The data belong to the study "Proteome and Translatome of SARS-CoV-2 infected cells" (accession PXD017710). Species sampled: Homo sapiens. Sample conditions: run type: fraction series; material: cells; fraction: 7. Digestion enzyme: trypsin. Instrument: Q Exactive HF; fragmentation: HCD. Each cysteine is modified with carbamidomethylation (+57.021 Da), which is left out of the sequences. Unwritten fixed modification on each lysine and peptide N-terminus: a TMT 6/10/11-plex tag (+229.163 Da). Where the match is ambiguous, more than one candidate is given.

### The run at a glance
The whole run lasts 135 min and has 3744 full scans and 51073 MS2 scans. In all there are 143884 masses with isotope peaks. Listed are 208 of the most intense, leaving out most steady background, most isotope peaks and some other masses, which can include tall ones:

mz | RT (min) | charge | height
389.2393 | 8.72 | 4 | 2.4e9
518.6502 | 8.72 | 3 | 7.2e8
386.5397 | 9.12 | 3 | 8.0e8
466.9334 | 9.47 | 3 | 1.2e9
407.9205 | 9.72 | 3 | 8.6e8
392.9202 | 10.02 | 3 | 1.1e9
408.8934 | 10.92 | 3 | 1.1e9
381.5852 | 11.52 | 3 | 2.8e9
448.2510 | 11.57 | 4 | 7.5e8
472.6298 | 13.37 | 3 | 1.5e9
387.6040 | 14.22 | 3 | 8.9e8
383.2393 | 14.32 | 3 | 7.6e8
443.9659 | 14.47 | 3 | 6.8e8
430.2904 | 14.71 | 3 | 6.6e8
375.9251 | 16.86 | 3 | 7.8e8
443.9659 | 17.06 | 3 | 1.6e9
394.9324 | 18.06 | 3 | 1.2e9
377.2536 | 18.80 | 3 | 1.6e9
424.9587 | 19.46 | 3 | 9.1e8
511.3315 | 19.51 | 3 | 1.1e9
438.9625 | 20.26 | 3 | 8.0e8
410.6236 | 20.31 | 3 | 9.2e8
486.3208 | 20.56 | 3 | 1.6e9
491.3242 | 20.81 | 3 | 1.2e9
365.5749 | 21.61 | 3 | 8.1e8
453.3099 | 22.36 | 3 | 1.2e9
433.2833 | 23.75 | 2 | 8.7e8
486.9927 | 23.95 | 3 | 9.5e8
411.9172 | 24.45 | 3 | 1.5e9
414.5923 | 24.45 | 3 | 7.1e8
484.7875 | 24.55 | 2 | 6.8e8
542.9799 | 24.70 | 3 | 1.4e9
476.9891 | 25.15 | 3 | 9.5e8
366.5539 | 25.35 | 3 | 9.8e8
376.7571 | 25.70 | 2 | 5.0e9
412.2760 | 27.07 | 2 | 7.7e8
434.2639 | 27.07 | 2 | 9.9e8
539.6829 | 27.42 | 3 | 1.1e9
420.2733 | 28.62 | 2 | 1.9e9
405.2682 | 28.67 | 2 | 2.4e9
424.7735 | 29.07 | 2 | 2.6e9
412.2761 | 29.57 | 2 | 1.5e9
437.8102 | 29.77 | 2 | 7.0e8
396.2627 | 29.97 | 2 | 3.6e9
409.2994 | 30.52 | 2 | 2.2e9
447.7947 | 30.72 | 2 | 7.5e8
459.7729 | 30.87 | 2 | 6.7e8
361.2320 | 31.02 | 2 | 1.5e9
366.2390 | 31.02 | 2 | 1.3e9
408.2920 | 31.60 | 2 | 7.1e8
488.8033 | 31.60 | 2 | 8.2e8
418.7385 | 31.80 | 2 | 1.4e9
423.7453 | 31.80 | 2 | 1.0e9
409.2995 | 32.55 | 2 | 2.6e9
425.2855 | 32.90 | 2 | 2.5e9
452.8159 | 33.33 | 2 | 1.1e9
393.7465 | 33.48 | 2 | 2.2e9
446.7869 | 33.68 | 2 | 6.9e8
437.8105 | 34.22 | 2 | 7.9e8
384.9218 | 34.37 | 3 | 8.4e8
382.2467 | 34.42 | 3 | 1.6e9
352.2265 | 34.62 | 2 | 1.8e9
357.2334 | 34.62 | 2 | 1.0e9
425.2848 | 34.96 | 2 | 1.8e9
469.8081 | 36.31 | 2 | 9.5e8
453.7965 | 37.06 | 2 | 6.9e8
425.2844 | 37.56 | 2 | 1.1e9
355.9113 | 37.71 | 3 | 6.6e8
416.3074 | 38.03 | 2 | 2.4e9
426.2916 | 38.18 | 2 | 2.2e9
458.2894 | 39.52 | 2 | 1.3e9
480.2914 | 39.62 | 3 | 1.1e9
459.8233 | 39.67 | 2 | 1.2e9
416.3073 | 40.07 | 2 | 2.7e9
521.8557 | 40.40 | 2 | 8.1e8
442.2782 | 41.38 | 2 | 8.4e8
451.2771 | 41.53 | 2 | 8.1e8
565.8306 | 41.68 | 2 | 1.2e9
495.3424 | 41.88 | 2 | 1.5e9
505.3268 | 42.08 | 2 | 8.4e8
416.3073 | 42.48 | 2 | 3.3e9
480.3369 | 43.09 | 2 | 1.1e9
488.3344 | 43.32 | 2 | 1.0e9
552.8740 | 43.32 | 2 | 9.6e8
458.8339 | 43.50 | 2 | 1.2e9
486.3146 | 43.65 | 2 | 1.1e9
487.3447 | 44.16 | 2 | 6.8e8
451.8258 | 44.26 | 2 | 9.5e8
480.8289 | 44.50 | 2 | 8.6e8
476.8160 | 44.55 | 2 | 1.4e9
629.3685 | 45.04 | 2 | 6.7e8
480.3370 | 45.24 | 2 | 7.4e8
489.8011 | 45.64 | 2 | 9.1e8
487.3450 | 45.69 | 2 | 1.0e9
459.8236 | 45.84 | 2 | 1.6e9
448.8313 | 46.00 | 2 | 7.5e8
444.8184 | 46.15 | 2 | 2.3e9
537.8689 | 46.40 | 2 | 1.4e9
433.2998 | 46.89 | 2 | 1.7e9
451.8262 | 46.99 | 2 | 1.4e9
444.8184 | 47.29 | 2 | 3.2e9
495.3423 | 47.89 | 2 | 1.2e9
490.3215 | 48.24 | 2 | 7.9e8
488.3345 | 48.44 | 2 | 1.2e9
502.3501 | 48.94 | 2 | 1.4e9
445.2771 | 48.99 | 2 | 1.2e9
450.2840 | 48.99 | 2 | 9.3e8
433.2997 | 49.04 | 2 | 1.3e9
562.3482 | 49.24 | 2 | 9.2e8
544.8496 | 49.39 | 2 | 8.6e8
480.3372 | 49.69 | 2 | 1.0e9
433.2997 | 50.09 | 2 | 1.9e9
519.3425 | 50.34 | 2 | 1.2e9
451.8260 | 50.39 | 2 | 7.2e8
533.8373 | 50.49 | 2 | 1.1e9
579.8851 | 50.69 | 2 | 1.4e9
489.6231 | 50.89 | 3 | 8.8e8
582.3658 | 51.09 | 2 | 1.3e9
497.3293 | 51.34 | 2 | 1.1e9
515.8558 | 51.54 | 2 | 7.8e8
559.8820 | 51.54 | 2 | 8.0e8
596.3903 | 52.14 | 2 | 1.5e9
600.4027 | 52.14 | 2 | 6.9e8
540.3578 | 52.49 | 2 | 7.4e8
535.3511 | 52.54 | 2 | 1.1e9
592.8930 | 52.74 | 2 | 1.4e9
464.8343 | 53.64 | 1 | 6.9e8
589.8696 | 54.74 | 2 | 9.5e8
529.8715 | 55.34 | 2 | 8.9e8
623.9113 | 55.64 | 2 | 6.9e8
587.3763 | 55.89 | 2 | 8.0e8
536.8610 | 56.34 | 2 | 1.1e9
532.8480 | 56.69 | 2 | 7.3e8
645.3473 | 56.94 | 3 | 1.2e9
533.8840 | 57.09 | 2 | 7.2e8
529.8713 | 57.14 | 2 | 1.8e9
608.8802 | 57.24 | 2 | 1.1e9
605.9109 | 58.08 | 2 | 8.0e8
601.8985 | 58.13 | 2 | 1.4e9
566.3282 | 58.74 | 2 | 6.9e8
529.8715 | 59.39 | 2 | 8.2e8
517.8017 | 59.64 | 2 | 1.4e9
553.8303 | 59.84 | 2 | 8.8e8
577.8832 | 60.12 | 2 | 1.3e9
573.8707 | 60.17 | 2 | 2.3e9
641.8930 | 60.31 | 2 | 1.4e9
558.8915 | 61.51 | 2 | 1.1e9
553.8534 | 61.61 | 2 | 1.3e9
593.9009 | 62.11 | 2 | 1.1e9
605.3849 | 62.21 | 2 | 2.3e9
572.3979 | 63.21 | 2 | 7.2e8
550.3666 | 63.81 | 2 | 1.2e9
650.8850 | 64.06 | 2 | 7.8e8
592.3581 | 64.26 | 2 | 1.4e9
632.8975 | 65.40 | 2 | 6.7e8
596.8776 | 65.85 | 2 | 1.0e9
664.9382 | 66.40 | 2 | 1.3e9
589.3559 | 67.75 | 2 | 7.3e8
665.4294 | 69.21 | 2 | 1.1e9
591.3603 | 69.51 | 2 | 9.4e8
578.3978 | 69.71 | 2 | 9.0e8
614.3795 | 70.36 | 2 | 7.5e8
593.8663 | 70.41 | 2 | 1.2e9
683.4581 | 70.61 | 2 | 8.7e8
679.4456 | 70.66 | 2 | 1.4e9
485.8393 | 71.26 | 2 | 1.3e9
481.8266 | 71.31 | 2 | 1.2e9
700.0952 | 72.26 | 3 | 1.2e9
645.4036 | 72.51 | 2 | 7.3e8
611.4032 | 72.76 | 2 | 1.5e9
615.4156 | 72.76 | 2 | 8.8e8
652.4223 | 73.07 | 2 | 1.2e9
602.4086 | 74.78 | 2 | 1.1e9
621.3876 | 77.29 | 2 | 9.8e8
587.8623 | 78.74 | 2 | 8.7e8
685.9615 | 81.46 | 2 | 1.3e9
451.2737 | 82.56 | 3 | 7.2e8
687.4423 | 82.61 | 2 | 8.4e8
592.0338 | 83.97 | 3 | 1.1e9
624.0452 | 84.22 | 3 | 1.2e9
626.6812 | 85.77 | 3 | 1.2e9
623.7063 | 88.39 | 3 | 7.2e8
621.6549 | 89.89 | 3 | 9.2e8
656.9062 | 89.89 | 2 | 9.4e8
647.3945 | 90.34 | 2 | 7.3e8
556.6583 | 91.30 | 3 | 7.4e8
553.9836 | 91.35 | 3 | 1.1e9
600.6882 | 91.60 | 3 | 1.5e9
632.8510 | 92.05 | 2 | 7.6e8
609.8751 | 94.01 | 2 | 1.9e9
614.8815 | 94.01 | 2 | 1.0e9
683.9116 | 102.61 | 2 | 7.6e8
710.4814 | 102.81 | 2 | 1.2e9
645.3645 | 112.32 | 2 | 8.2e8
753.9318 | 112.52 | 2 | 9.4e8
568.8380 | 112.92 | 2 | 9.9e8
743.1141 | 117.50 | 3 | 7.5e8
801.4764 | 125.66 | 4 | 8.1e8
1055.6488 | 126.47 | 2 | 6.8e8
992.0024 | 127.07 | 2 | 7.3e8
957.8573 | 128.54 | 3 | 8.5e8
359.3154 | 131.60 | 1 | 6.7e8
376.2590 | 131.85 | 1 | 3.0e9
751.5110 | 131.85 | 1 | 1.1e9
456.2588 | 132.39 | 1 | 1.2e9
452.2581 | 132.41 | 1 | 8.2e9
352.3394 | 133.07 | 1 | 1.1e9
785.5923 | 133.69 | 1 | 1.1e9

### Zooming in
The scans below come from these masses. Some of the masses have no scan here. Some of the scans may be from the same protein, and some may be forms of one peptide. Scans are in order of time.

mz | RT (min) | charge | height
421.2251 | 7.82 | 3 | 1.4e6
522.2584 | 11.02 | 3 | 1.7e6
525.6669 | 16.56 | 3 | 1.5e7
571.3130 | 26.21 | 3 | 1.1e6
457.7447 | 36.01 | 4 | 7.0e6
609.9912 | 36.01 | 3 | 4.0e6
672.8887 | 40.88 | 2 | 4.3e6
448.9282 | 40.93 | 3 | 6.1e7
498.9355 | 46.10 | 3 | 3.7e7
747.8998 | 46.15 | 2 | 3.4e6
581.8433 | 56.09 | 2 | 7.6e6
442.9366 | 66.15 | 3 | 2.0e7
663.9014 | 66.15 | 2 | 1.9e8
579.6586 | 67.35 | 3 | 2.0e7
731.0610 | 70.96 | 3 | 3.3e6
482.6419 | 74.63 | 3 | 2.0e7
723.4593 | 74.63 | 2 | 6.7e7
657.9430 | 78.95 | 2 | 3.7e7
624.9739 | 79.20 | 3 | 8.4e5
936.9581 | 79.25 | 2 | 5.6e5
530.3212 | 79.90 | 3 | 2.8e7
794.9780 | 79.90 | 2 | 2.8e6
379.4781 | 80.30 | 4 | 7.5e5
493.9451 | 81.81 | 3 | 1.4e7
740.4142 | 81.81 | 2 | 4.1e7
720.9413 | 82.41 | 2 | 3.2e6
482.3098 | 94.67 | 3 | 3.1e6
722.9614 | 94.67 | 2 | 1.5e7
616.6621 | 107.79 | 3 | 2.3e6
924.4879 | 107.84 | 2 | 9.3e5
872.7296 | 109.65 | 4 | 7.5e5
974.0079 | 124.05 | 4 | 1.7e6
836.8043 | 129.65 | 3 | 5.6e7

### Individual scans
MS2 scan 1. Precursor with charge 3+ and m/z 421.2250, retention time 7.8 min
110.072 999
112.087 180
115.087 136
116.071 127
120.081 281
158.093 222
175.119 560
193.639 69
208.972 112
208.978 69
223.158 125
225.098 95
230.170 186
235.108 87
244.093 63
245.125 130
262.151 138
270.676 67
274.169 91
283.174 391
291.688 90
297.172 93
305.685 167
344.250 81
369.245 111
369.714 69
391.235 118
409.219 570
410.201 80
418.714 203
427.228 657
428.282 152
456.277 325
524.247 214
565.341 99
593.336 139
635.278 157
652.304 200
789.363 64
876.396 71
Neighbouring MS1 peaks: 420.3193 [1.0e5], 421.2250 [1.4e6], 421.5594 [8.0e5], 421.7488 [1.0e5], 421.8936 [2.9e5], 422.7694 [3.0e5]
Rank 1: RSHQDFSR
Est. probability: 0.99
What each peak is:
- Imm-H, 110.07
- b(5)++, 427.23
- y(3), 409.22
- y(1), 175.12
- b(2)-NH3, 456.28
- Imm-F, 120.08
- y(1)-NH3, 158.09
- y(4), 524.25
- b(5)-NH3++, 418.71
- y(5), 652.30
- intact tag, 230.17
- Imm-R-NH3, 112.09
- b(3)++, 305.69
- y(5)-NH3, 635.28
- b(3)-NH3, 593.34
- y(2), 262.15
- y(2)-NH3, 245.13
- internal SH, 225.10
- b(3)-NH3++, 297.17
- internal FS, 235.11
- y(7), 876.40
- b(4)++, 369.71
- b(1)++, 193.64
- y(6), 789.36
- internal QD, 244.09

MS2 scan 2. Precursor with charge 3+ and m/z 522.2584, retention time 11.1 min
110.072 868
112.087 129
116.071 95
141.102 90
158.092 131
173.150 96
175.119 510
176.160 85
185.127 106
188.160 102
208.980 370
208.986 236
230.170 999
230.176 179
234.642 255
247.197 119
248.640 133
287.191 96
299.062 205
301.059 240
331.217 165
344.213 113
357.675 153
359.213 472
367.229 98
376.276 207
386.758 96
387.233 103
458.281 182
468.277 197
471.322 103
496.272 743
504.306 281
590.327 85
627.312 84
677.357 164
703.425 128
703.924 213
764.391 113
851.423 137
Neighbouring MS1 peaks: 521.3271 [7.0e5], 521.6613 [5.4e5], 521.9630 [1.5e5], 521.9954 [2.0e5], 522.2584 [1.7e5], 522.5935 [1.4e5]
Rank 1: EHMSSSSSLQSR
Est. probability: 0.99
What each peak is:
- intact tag, 230.17
- Imm-H, 110.07
- b(2), 496.27
- y(1), 175.12
- b(1), 359.21
- a(2), 468.28
- a(1), 331.22
- y(6), 677.36
- b(4)++, 357.68
- y(8), 851.42
- b(2)++, 248.64
- y(1)-NH3, 158.09
- Imm-R-NH3, 112.09
- y(7), 764.39
- y(5), 590.33
- b(3), 627.31

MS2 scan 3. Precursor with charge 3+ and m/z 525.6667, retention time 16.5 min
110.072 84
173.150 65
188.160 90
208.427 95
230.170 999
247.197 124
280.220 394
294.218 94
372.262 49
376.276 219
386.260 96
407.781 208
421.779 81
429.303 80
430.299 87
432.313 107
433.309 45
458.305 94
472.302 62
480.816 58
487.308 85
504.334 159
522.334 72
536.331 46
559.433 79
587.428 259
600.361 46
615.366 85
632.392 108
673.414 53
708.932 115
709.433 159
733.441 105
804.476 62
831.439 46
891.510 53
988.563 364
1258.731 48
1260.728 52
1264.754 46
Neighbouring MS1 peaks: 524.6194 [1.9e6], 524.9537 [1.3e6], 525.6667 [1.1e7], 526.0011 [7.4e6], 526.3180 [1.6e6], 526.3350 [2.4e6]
Rank 1: KPSATQQK
Est. probability: 0.99
What each peak is:
- intact tag, 230.17
- y(7), 988.56
- b(1), 587.43
- y(1), 376.28
- y(2), 504.33
- y(3), 632.39
- y(4), 733.44
- b(3)++, 386.26
- b(1)++, 294.22
- y(3)-NH3, 615.37
- y(2)-NH3, 487.31
- b(4)++, 421.78
- a(1), 559.43
- b(5)++, 472.30
- y(5), 804.48
- y(6), 891.51
- b(7)++, 600.36
- b(6)++, 536.33

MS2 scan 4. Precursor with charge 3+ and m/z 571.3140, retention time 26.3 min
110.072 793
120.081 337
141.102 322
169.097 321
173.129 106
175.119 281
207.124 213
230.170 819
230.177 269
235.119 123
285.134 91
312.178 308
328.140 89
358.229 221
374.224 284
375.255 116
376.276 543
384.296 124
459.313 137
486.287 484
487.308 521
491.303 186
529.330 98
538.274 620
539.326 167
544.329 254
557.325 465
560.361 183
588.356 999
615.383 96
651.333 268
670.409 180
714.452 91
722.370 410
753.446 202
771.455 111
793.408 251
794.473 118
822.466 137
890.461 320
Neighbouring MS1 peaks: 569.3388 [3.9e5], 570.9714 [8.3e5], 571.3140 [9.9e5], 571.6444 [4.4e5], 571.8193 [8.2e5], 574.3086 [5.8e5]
Rank 1: GSLTPHPAACDK
Est. probability: 0.99
What each peak is:
- b(4), 588.36
- intact tag, 230.17
- Imm-H, 110.07
- y(1), 376.28
- b(3), 487.31
- y(4), 722.37
- internal PA-CO, 141.10
- internal PA, 169.10
- y(6), 890.46
- b(2), 374.22
- y(3), 651.33
- y(5), 793.41
- internal PH-CO, 207.12
- y(2), 491.30
- a(4), 560.36
- a(3), 459.31
- b(6), 822.47
- internal PH, 235.12
- a(6), 794.47

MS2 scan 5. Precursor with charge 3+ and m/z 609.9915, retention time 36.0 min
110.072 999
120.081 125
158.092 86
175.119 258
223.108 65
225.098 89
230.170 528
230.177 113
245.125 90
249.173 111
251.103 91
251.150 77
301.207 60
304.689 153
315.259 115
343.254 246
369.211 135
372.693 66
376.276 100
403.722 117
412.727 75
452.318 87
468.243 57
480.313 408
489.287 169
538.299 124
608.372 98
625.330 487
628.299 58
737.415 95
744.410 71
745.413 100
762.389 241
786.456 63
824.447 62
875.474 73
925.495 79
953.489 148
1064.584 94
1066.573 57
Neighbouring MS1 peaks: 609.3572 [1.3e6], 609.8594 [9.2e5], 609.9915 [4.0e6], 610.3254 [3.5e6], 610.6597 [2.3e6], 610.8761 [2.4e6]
Rank 1: IHQESELHSYLSR
Est. probability: 0.99
What each peak is:
- Imm-H, 110.07
- intact tag, 230.17
- y(5), 625.33
- b(2), 480.31
- y(1), 175.12
- b(1), 343.25
- y(6), 762.39
- b(3)++, 304.69
- b(6), 953.49
- b(4)++, 369.21
- y(4), 538.30
- b(5)-H2O++, 403.72
- a(1), 315.26
- b(3), 608.37
- b(4), 737.42
- internal SY, 251.10
- y(2)-NH3, 245.13
- internal HS, 225.10
- a(2), 452.32
- y(1)-NH3, 158.09
- a(6), 925.50
- internal LH, 251.15
- b(5)++, 412.73
- y(7), 875.47
- y(6)-H2O++, 372.69
- internal SY-CO, 223.11
- b(5), 824.45
- b(6)-H2O++, 468.24
- b(7), 1066.57

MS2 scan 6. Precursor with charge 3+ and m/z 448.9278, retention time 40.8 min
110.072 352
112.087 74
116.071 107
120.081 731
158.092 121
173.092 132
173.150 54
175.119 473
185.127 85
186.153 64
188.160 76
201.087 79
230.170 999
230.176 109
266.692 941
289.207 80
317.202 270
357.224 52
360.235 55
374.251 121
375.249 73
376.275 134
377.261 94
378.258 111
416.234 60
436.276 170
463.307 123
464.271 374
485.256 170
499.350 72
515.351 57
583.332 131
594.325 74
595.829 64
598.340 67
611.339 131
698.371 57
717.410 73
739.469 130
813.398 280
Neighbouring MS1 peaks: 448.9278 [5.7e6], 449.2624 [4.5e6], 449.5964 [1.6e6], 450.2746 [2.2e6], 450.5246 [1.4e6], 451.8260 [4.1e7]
Rank 1: SFFSDKR
Est. probability: 0.99
What each peak is:
- intact tag, 230.17
- y(2)++, 266.69
- Imm-F, 120.08
- y(1), 175.12
- b(2), 464.27
- b(5), 813.40
- b(1), 317.20
- a(2), 436.28
- b(3), 611.34
- y(1)-NH3, 158.09
- a(1), 289.21
- Imm-R-NH3, 112.09
- y(4)-NH3, 717.41
- y(2)-NH3, 515.35
- b(4), 698.37

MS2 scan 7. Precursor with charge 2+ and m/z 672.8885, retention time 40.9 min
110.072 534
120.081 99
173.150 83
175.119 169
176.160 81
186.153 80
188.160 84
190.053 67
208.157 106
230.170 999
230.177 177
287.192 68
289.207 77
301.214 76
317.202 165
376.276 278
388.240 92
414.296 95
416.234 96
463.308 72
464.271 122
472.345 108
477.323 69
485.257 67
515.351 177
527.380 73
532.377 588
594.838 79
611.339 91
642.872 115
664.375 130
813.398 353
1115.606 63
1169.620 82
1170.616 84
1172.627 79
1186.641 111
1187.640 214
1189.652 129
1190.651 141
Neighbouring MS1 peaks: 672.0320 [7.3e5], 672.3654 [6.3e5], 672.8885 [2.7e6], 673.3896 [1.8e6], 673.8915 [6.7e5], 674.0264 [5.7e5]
The same neutral mass as scan 6, in a different charge state and at about the same time. Recurring here: scan 6's b(1), b(2), b(3), b(5) and y(1).
Rank 1: SFFSDKR
Est. probability: 0.95
What each peak is:
- intact tag, 230.17
- y(2), 532.38
- b(5), 813.40
- y(2)-NH3, 515.35
- y(1), 175.12
- b(1), 317.20
- prec-NH3++, 664.38
- b(2), 464.27
- Imm-F, 120.08
- b(3), 611.34
- a(1), 289.21

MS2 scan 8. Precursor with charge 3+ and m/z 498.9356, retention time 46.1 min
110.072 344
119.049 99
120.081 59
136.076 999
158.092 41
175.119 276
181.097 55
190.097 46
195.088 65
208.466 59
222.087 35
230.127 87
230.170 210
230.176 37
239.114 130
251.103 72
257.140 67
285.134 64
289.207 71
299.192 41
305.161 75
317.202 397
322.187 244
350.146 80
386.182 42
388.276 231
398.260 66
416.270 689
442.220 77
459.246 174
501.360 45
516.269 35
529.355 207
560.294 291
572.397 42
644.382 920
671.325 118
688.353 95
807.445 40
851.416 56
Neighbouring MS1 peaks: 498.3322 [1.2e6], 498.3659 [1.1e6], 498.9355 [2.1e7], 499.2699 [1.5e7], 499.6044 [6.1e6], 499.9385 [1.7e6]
Rank 1: SVIDYQTHFR
Est. probability: 0.99
What each peak is:
- Imm-Y, 136.08
- b(4), 644.38
- b(2), 416.27
- b(1), 317.20
- Imm-H, 110.07
- y(4), 560.29
- y(1), 175.12
- y(2), 322.19
- a(2), 388.28
- intact tag, 230.17
- b(3), 529.36
- y(3), 459.25
- internal TH, 239.11
- y(5)-NH3, 671.33
- y(5), 688.35
- y(3)++, 230.13
- y(3)-NH3, 442.22
- y(2)-NH3, 305.16
- a(1), 289.21
- internal HF-CO, 257.14
- b(2)-H2O, 398.26
- internal HF, 285.13
- Imm-F, 120.08
- y(6), 851.42
- a(3), 501.36
- internal THF, 386.18
- y(1)-NH3, 158.09
- b(5), 807.45

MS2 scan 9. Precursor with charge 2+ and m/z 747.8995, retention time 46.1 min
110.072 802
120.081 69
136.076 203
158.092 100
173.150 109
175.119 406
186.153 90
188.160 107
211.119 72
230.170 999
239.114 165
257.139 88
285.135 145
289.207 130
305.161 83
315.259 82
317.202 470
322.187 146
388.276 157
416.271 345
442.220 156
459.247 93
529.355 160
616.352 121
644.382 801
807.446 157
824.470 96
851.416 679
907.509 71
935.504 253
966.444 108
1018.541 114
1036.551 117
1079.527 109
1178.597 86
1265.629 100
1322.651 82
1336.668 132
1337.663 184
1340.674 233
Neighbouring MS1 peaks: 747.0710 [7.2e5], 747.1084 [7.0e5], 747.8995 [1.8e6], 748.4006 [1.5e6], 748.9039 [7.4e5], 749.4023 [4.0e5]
Same neutral mass as scan 8, at another charge and at about the same time. The peaks in common include that scan's b(2), b(3), b(4), b(5), y(1), y(2), y(3) and y(6).
Rank 1: SVIDYQTHFR
Est. probability: 0.99
What each peak is:
- intact tag, 230.17
- Imm-H, 110.07
- b(4), 644.38
- y(6), 851.42
- b(1), 317.20
- y(1), 175.12
- b(2), 416.27
- b(6), 935.50
- Imm-Y, 136.08
- internal TH, 239.11
- b(3), 529.36
- a(2), 388.28
- b(5), 807.45
- y(3)-NH3, 442.22
- y(2), 322.19
- internal HF, 285.14
- a(1), 289.21
- b(7), 1036.55
- b(7)-H2O, 1018.54
- y(8), 1079.53
- y(7), 966.44
- y(1)-NH3, 158.09
- y(3), 459.25
- internal HF-CO, 257.14
- y(9), 1178.60
- y(2)-NH3, 305.16
- internal TH-CO, 211.12
- a(6), 907.51
- Imm-F, 120.08

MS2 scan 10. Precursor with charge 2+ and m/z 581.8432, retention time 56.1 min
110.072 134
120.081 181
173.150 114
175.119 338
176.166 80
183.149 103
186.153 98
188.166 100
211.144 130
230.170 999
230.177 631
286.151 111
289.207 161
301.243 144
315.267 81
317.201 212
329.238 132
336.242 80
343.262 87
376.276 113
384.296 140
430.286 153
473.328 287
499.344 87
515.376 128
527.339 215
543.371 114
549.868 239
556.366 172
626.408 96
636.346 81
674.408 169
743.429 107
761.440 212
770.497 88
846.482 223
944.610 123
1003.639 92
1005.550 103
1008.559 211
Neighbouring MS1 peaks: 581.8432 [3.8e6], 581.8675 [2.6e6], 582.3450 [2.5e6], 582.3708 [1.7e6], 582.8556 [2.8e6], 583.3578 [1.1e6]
Rank 1: SPLFSVQR
Est. probability: 0.99
What each peak is:
- intact tag, 230.17
- y(1), 175.12
- y(7), 846.48
- b(3), 527.34
- b(5), 761.44
- b(1), 317.20
- Imm-F, 120.08
- b(4), 674.41
- a(1), 289.21
- y(2)-NH3, 286.15
- b(5)-H2O, 743.43
- a(3), 499.34
- y(5), 636.35

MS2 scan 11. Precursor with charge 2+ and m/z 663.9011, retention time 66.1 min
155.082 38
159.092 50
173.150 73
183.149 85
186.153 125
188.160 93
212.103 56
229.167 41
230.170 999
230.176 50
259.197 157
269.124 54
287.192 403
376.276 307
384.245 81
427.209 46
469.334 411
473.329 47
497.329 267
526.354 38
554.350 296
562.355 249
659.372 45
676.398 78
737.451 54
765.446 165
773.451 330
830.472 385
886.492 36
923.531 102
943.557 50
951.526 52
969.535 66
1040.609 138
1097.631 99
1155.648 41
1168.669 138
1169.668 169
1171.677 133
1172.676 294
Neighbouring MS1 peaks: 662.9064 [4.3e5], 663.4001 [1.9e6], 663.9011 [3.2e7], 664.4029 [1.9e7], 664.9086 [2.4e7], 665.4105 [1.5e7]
Rank 1: GPLGPNWK
Est. probability: 0.99
What each peak is:
- intact tag, 230.17
- a(3), 469.33
- b(1), 287.19
- y(5), 830.47
- y(4), 773.45
- y(1), 376.28
- b(4), 554.35
- b(3), 497.33
- y(2), 562.36
- b(6), 765.45
- a(1), 259.20
- y(7), 1040.61
- a(7), 923.53
- b(2), 384.25
- y(3), 676.40
- internal PN, 212.10
- internal GPN, 269.12
- a(6), 737.45
- b(7), 951.53
- y(6), 943.56
- Imm-W, 159.09
- y(3)-NH3, 659.37
- a(4), 526.35
- internal GP, 155.08

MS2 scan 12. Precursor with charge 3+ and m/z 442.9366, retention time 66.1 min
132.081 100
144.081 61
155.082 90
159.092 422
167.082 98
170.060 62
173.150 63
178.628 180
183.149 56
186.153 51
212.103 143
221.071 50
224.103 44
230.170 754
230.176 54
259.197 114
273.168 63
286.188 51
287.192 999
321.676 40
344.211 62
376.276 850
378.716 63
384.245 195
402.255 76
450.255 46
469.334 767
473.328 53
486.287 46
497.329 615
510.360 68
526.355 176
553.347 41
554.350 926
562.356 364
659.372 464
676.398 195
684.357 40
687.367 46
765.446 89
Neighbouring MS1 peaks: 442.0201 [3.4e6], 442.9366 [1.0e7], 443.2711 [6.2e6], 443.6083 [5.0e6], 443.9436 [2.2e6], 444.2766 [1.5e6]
Same neutral mass as scan 11, at another charge and at about the same time. Recurring here: that scan's b(1), b(2), b(3), b(4), b(6), y(1), y(2) and y(3).
Rank 1: GPLGPNWK
Est. probability: 0.99
What each peak is:
- b(1), 287.19
- b(4), 554.35
- y(1), 376.28
- a(3), 469.33
- intact tag, 230.17
- b(3), 497.33
- y(3)-NH3, 659.37
- Imm-W, 159.09
- y(2), 562.36
- y(3), 676.40
- b(2), 384.25
- a(4), 526.36
- internal PN, 212.10
- a(1), 259.20
- internal GP, 155.08
- b(6), 765.45
- y(2)-NH3++, 273.17
- y(4)-NH3++, 378.72

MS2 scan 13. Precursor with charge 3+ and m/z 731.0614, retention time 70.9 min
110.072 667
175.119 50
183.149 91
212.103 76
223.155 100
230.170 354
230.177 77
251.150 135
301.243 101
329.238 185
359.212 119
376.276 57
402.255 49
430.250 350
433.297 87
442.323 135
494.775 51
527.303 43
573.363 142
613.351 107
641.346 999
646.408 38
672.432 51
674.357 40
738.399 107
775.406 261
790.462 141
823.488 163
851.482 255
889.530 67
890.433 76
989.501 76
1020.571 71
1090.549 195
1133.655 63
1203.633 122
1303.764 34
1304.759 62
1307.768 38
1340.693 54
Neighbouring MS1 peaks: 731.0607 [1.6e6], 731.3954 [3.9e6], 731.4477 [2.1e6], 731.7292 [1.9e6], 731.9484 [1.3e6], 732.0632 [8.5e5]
Rank 1: EAPNPIHLTVDTSLQNGR
Est. probability: 0.99
What each peak is:
- b(4), 641.35
- Imm-H, 110.07
- intact tag, 230.17
- b(2), 430.25
- y(7), 775.41
- b(6), 851.48
- y(10), 1090.55
- a(6), 823.49
- internal IH, 251.15
- y(11), 1203.63
- b(1), 359.21
- b(5), 738.40
- a(4), 613.35
- internal IH-CO, 223.16
- y(8), 890.43
- y(9), 989.50
- internal PN, 212.10
- y(12), 1340.69
- b(7)++, 494.78
- y(1), 175.12
- a(2), 402.26
- b(3), 527.30
- y(6), 674.36
Another precursor seems to contribute: VIMVGSGGVGK (2+), giving y(1) 376.28, y(2) 433.30, b(2) 442.32, b(3) 573.36, y(5) 646.41, b(4) 672.43, y(7) 790.46, y(8) 889.53, y(9) 1020.57, y(10) 1133.66

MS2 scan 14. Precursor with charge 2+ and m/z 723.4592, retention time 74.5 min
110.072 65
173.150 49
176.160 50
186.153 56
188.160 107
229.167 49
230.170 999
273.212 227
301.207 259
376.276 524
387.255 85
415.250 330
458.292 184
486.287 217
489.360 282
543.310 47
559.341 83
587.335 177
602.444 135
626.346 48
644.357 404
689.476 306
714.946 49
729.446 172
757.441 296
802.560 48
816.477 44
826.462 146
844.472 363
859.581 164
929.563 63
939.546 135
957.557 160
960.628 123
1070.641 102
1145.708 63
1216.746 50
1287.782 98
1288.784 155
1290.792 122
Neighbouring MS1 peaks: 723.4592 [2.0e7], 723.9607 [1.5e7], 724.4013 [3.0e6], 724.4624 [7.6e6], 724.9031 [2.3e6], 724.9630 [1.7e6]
Rank 1: ANATGISLIK
Est. probability: 0.99
What each peak is:
- intact tag, 230.17
- y(1), 376.28
- b(5), 644.36
- b(7), 844.47
- b(2), 415.25
- y(4), 689.48
- b(6), 757.44
- y(2), 489.36
- b(1), 301.21
- a(1), 273.21
- b(3), 486.29
- a(3), 458.29
- b(4), 587.34
- a(6), 729.45
- y(6), 859.58
- b(8), 957.56
- b(7)-H2O, 826.46
- y(3), 602.44
- b(8)-H2O, 939.55
- y(7), 960.63
- b(9), 1070.64
- a(2), 387.26
- a(4), 559.34
- a(8), 929.56
- y(9), 1145.71
- prec-NH3++, 714.95
- b(5)-H2O, 626.35
- y(5), 802.56
- a(7), 816.48

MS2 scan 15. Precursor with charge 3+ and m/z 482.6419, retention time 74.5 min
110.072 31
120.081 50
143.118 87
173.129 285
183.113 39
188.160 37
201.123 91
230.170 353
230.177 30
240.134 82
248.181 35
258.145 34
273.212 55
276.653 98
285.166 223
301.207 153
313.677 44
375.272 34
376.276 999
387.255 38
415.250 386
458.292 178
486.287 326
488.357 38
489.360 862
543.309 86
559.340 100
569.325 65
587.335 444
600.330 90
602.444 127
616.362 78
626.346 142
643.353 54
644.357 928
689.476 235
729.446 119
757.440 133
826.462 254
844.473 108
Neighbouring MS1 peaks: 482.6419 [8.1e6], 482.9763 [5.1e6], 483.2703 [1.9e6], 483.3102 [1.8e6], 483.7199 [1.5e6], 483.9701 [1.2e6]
Same neutral mass as scan 14, at another charge and at about the same time. The peaks in common include scan 14's b(4), b(5), b(6), b(7), y(1), y(2), y(3) and y(4).
Rank 1: ANATGISLIK
Est. probability: 0.99
What each peak is:
- y(1), 376.28
- b(5), 644.36
- y(2), 489.36
- b(4), 587.34
- b(2), 415.25
- intact tag, 230.17
- b(3), 486.29
- internal IS-CO, 173.13
- b(7)-H2O, 826.46
- y(4), 689.48
- a(3), 458.29
- b(1), 301.21
- b(5)-H2O, 626.35
- b(6), 757.44
- y(3), 602.44
- a(6), 729.45
- b(7), 844.47
- a(4), 559.34
- internal IS, 201.12
- internal GIS-H2O, 240.13
- a(5), 616.36
- b(4)-H2O, 569.33
- a(1), 273.21
- internal IS-H2O, 183.11
- a(2), 387.26
- internal GIS, 258.15

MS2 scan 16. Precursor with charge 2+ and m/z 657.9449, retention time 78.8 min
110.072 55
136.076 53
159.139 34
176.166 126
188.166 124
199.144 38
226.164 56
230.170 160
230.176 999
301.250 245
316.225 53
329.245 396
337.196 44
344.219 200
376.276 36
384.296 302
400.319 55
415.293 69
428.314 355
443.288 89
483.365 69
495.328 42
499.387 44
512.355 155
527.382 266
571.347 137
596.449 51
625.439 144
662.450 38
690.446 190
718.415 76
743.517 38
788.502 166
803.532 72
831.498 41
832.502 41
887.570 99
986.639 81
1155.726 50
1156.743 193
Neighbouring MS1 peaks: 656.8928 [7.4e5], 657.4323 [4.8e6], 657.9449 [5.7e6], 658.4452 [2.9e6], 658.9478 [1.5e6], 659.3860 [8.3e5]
Rank 1: unidentified

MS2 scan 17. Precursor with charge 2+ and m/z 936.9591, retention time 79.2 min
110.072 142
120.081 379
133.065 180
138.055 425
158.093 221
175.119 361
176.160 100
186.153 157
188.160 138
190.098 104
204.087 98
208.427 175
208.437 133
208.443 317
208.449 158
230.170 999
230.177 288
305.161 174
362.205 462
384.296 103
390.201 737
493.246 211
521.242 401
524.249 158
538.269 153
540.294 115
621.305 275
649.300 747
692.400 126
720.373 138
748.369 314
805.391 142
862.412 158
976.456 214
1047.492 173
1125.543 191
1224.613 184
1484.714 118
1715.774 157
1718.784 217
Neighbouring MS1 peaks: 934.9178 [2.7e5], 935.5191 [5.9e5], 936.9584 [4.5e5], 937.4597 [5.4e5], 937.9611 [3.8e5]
Rank 1: CMQVGGNANATAFFR
Est. probability: 0.99
What each peak is:
- intact tag, 230.17
- b(3), 649.30
- b(1), 390.20
- a(1), 362.21
- b(2), 521.24
- Imm-F, 120.08
- y(1), 175.12
- b(4), 748.37
- a(3), 621.31
- y(1)-NH3, 158.09
- b(7), 976.46
- a(2), 493.25
- y(11), 1125.54
- y(12), 1224.61
- y(2)-NH3, 305.16
- b(8), 1047.49
- b(6), 862.41
- b(5), 805.39
- a(4), 720.37
- y(4), 540.29

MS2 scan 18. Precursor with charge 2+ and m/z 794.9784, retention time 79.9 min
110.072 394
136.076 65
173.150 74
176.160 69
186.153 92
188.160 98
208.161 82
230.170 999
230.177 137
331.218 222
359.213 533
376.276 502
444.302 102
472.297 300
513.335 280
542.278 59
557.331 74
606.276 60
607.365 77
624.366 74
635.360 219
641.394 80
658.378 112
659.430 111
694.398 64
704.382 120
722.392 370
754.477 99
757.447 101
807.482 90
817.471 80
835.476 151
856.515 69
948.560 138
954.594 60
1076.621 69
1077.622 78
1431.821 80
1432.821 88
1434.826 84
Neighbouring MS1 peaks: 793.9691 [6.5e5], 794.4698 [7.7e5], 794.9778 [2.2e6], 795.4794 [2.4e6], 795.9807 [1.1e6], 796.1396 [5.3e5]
Rank 1: ELYSILQHK
Est. probability: 0.99
What each peak is:
- intact tag, 230.17
- b(1), 359.21
- y(1), 376.28
- Imm-H, 110.07
- b(4), 722.39
- b(2), 472.30
- y(2), 513.34
- a(1), 331.22
- b(3), 635.36
- b(5), 835.48
- b(6), 948.56
- b(4)-H2O, 704.38
- a(2), 444.30
- y(4), 754.48
- a(5), 807.48
- b(5)-H2O, 817.47
- y(3), 641.39
- b(7) M+1, 1077.62
- a(3), 607.37
- y(3)-NH3, 624.37
- b(7), 1076.62
- Imm-Y, 136.08
- a(4), 694.40
- y(6), 954.59

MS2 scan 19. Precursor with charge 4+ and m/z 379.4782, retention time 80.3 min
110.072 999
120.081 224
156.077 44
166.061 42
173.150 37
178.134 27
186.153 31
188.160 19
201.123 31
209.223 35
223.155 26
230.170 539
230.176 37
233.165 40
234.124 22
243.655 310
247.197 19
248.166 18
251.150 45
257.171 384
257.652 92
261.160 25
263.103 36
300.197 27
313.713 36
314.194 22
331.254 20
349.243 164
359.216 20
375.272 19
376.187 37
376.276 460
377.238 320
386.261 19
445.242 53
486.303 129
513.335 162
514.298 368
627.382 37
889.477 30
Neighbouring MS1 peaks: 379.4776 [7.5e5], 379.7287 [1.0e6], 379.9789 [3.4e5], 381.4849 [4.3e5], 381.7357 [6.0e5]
Rank 1: FHLFDIHK
Est. probability: 0.99
What each peak is:
- Imm-H, 110.07
- intact tag, 230.17
- y(1), 376.28
- y(2)++, 257.17
- b(2), 514.30
- b(1), 377.24
- Imm-F, 120.08
- a(1), 349.24
- y(2), 513.34
- a(2), 486.30
- b(2)++, 257.65
- b(5)++, 445.24
- internal HL, 251.15
- internal LF-CO, 233.17
- internal LFD, 376.19
- b(3), 627.38
- y(3)++, 313.71
- internal FD, 263.10
- b(5), 889.48
- internal HL-CO, 223.16
- internal LF, 261.16
- b(3)++, 314.19

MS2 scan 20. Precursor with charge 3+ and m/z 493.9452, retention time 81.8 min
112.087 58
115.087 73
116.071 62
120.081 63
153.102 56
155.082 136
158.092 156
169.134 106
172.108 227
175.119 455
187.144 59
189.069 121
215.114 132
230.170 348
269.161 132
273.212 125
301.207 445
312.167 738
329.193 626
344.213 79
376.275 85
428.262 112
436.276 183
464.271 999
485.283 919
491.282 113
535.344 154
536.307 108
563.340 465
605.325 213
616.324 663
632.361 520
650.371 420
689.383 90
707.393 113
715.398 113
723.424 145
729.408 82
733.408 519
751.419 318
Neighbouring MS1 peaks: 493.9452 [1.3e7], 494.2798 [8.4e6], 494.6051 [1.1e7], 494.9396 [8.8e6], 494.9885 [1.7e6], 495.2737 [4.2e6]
Rank 1: AYVSTLMGVPGR
Est. probability: 0.99
What each peak is:
- b(2), 464.27
- y(5), 485.28
- y(3)-NH3, 312.17
- y(6), 616.32
- y(3), 329.19
- b(4)-H2O, 632.36
- b(5)-H2O, 733.41
- b(3), 563.34
- y(1), 175.12
- b(1), 301.21
- b(4), 650.37
- intact tag, 230.17
- b(5), 751.42
- a(2), 436.28
- y(1)-NH3, 158.09
- a(3), 535.34
- a(5), 723.42
- internal PG, 155.08
- y(2)-NH3, 215.11
- a(1), 273.21
- internal MG, 189.07
- y(4), 428.26
- y(7), 729.41
- Imm-R-NH3, 112.09

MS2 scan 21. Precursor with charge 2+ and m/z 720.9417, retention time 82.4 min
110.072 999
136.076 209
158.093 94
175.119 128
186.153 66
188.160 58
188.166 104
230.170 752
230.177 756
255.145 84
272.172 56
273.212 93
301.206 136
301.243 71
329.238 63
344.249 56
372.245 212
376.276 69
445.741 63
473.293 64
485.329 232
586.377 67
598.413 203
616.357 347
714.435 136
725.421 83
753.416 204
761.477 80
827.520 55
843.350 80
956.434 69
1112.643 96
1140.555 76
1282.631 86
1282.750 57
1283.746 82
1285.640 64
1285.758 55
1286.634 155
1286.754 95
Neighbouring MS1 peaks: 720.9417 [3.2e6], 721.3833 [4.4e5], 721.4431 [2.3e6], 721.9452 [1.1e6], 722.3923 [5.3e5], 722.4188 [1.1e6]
Rank 1: VSGLQLTLQPR
Est. probability: 0.90
What each peak is:
- intact tag, 230.17
- b(5), 714.44
- y(1), 175.12
- y(10), 1112.64
- y(1)-NH3, 158.09
- y(2)-NH3, 255.15
- a(1), 301.24
- b(4), 586.38
- b(3), 473.29
- b(1), 329.24
- y(2), 272.17
- b(6), 827.52

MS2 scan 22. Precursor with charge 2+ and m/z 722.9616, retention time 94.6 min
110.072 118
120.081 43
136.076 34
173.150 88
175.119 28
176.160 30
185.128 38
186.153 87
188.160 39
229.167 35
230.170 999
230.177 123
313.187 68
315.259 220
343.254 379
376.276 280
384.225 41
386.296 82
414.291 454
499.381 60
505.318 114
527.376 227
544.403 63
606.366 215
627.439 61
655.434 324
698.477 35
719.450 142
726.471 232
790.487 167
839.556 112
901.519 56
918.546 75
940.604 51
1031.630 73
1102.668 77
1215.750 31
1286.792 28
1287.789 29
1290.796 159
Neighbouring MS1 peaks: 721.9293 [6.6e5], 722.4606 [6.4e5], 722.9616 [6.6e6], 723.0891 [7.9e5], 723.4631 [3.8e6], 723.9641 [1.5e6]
Rank 1: LALQALTEK
Est. probability: 0.99
What each peak is:
- intact tag, 230.17
- b(2), 414.29
- b(1), 343.25
- b(4), 655.43
- y(1), 376.28
- b(5), 726.47
- b(3), 527.38
- a(1), 315.26
- y(3), 606.37
- y(5), 790.49
- y(4), 719.45
- y(2), 505.32
- b(6), 839.56
- a(2), 386.30
- y(8), 1102.67
- y(6), 918.55
- y(7), 1031.63
- internal ALQ, 313.19
- a(4), 627.44
- a(3), 499.38
- y(6)-NH3, 901.52
- b(7), 940.60
- internal ALQA, 384.23
- internal AL, 185.13
- a(5), 698.48

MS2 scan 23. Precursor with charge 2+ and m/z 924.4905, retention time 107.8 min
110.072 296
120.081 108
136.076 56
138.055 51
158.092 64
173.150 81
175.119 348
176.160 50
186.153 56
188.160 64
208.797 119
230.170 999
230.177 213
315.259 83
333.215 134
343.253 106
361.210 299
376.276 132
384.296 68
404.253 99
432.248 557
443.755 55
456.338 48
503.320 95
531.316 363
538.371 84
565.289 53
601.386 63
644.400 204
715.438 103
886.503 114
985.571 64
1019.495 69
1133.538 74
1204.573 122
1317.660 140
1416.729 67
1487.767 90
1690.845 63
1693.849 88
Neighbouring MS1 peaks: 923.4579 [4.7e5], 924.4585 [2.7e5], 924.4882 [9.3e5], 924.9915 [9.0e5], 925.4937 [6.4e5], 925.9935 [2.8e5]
Rank 1: MAVLANGVMNSLQDR
Est. probability: 0.99
What each peak is:
- intact tag, 230.17
- b(2), 432.25
- b(3), 531.32
- y(1), 175.12
- b(1), 361.21
- b(4), 644.40
- a(1), 333.22
- y(11), 1204.57
- b(7), 886.50
- b(5), 715.44
- a(2), 404.25
- a(3), 503.32
- y(14), 1487.77
- y(10), 1133.54
- y(9), 1019.50
- y(13), 1416.73
- y(1)-NH3, 158.09
- b(8), 985.57

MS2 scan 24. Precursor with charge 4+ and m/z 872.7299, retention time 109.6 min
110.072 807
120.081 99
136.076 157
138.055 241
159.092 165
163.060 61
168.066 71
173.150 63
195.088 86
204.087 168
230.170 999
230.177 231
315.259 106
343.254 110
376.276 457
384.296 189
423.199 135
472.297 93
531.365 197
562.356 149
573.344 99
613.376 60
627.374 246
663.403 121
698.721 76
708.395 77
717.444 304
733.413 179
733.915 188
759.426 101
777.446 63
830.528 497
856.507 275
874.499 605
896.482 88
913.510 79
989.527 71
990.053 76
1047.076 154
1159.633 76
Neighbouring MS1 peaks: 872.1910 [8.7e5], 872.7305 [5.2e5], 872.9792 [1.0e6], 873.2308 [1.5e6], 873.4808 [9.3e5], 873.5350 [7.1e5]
Rank 1: IETWHKPDLGTLENVHGLDPNTWK
Est. probability: 0.99
What each peak is:
- intact tag, 230.17
- Imm-H, 110.07
- y(5), 874.50
- y(1), 376.28
- b(6)++, 627.37
- b(8)++ M+1, 733.92
- b(8)++, 733.41
- Imm-W, 159.09
- b(14)++, 1047.08
- y(2), 562.36
- internal HGLD, 423.20
- y(3), 663.40
- b(1), 343.25
- a(1), 315.26
- b(4), 759.43
- b(3), 573.34
- b(2), 472.30
- b(5), 896.48
- internal HG, 195.09
- y(8), 1159.63
- b(13)++, 990.05
- y(6), 989.53
- y(4), 777.45

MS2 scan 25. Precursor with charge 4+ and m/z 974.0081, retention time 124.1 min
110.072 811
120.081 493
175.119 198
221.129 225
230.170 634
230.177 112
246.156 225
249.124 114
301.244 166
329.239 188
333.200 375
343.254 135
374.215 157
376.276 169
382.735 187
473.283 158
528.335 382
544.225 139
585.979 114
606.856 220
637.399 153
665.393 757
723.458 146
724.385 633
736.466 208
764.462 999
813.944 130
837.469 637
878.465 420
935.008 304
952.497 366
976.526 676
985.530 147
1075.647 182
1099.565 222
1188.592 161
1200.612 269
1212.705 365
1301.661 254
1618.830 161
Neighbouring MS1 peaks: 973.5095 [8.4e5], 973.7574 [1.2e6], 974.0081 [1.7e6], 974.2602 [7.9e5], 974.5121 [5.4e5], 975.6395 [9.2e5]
Rank 1: LGQHVPTLHPTSEELTIAGMTFTTFDLGGHVQAR picked at isotope +2
Est. probability: 0.99
What each peak is:
- b(5), 764.46
- Imm-H, 110.07
- b(4), 665.39
- b(16)-H2O++, 976.53
- y(8), 837.47
- intact tag, 230.17
- y(7), 724.39
- Imm-F, 120.08
- b(14)++, 878.47
- b(3), 528.34
- b(4)++, 333.20
- y(9), 952.50
- b(9), 1212.71
- b(15)++, 935.01
- y(11), 1200.61
- y(12), 1301.66
- internal TF-CO, 221.13
- y(2), 246.16
- y(10), 1099.57
- b(9)++, 606.86
- a(5), 736.47
- y(1), 175.12
- b(5)++, 382.74
- b(8), 1075.65
- y(22)-H2O++, 1188.59
- y(4), 473.28
- y(3), 374.22
- a(4), 637.40
- b(16)++, 985.53
- internal PTSEE, 544.23
- b(1), 343.25
- b(13)++, 813.94
- internal TF, 249.12
- b(14)+++, 585.98

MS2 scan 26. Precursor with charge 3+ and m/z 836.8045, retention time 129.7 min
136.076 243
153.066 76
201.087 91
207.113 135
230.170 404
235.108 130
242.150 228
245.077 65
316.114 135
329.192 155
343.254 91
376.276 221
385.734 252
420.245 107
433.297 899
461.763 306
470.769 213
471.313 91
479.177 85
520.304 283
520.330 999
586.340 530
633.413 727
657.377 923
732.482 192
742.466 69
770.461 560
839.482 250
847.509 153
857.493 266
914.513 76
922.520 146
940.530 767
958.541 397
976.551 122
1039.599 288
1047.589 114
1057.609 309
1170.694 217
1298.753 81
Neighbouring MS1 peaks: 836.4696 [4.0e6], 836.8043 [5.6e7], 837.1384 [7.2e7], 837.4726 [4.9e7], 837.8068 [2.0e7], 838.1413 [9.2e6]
Rank 1: IQDALSTVLQYAEDVLSGK
Est. probability: 0.99
What each peak is:
- y(3), 520.33
- b(4), 657.38
- y(2), 433.30
- b(7)-H2O, 940.53
- y(4), 633.41
- b(5), 770.46
- b(3), 586.34
- intact tag, 230.17
- b(7), 958.54
- b(8), 1057.61
- b(8)-H2O, 1039.60
- b(6), 857.49
- b(6)-H2O, 839.48
- Imm-Y, 136.08
- internal LQ, 242.15
- y(1), 376.28
- b(9), 1170.69
- y(5), 732.48
- y(6), 847.51
- internal AED, 316.11
- internal YA-CO, 207.11
- internal YA, 235.11
- y(7), 976.55
- y(8), 1047.59
- internal AE, 201.09
- b(1), 343.25
- b(2), 471.31
- internal YAED, 479.18
- b(10), 1298.75
- a(5), 742.47
- internal ED, 245.08

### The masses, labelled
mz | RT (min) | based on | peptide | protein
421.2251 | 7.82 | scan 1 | RSHQDFSR | CKAP4
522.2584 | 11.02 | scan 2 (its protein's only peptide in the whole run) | EHMSSSSSLQSR | SAP130 (rests on one peptide)
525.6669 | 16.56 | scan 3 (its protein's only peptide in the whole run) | KPSATQQK | UBE2E3 (rests on one peptide)
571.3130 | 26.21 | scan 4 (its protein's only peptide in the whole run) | GSLTPHPAACDK | BRPF1 (rests on one peptide)
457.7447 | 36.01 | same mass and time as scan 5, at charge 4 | IHQESELHSYLSR | STUB1
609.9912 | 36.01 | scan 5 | IHQESELHSYLSR | STUB1
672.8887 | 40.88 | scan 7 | SFFSDKR | TMED7
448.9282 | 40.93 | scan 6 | SFFSDKR | TMED7
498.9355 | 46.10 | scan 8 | SVIDYQTHFR | TMED7 (or a close relative)
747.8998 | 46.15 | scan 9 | SVIDYQTHFR | TMED7 (or a close relative)
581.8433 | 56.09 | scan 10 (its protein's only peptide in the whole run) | SPLFSVQR | GTF3C2 (rests on one peptide)
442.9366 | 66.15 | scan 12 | GPLGPNWK | PITPNB (or a close relative)
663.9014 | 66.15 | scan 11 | GPLGPNWK | PITPNB (or a close relative)
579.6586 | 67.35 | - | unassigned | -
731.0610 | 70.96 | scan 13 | EAPNPIHLTVDTSLQNGR | EIF3F
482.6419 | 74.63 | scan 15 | ANATGISLIK | GPD1
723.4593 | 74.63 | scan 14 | ANATGISLIK | GPD1
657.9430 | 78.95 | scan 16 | unassigned | -
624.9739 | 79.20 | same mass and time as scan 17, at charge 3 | CMQVGGNANATAFFR | ARFGAP2
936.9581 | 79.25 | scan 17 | CMQVGGNANATAFFR | ARFGAP2
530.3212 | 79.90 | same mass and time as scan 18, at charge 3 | ELYSILQHK | GPD1
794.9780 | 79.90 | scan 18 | ELYSILQHK | GPD1
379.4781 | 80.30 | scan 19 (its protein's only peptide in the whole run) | FHLFDIHK | POMK (rests on one peptide)
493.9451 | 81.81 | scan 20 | AYVSTLMGVPGR | EIF3F
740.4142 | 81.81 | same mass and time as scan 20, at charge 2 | AYVSTLMGVPGR | EIF3F
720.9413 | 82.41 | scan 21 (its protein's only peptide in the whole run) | VSGLQLTLQPR | ATG2A (rests on one peptide)
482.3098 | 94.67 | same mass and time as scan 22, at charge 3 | LALQALTEK | CKAP4
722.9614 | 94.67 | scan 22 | LALQALTEK | CKAP4
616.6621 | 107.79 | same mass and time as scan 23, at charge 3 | MAVLANGVMNSLQDR | ARFGAP2
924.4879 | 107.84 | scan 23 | MAVLANGVMNSLQDR | ARFGAP2
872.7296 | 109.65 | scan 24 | IETWHKPDLGTLENVHGLDPNTWK | PITPNB
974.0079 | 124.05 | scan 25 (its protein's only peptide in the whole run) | LGQHVPTLHPTSEELTIAGMTFTTFDLGGHVQAR picked at isotope +2 | SAR1B (rests on one peptide)
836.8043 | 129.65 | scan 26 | IQDALSTVLQYAEDVLSGK | EIF3F

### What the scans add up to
- Scans 1 and 22: 2 peptides of Cytoskeleton-associated protein 4 (CKAP4, Q07065). These scans cover residues 139-146 and 347-355 of its 602 residues.
- Scans 6, 7, 8 and 9: 2 peptides of Transmembrane emp24 domain-containing protein 7 (TMED7, Q9Y3B3). These scans cover residues 160-169 and 210-216 of its 224 residues. 1 of the peptides could also come from a close relative.
- Scans 11, 12 and 24: 2 peptides of Phosphatidylinositol transfer protein beta isoform (PITPNB, P48739). These scans cover residues 111-134 and 171-178 of its 271 residues. 1 of the peptides could also come from a close relative.
- Scans 13, 20 and 26: 3 peptides of Eukaryotic translation initiation factor 3 subunit F (EIF3F, O00303). These scans cover residues 193-210, 215-226 and 279-297 of its 357 residues.
- Scans 14, 15 and 18: 2 peptides of Glycerol-3-phosphate dehydrogenase [NAD(+)], cytoplasmic (GPD1, P21695). These scans cover residues 111-120 and 305-313 of its 349 residues.
- Scans 17 and 23: 2 peptides of ADP-ribosylation factor GTPase-activating protein 2 (ARFGAP2, Q8N6H7). These scans cover residues 79-93 and 503-517 of its 521 residues.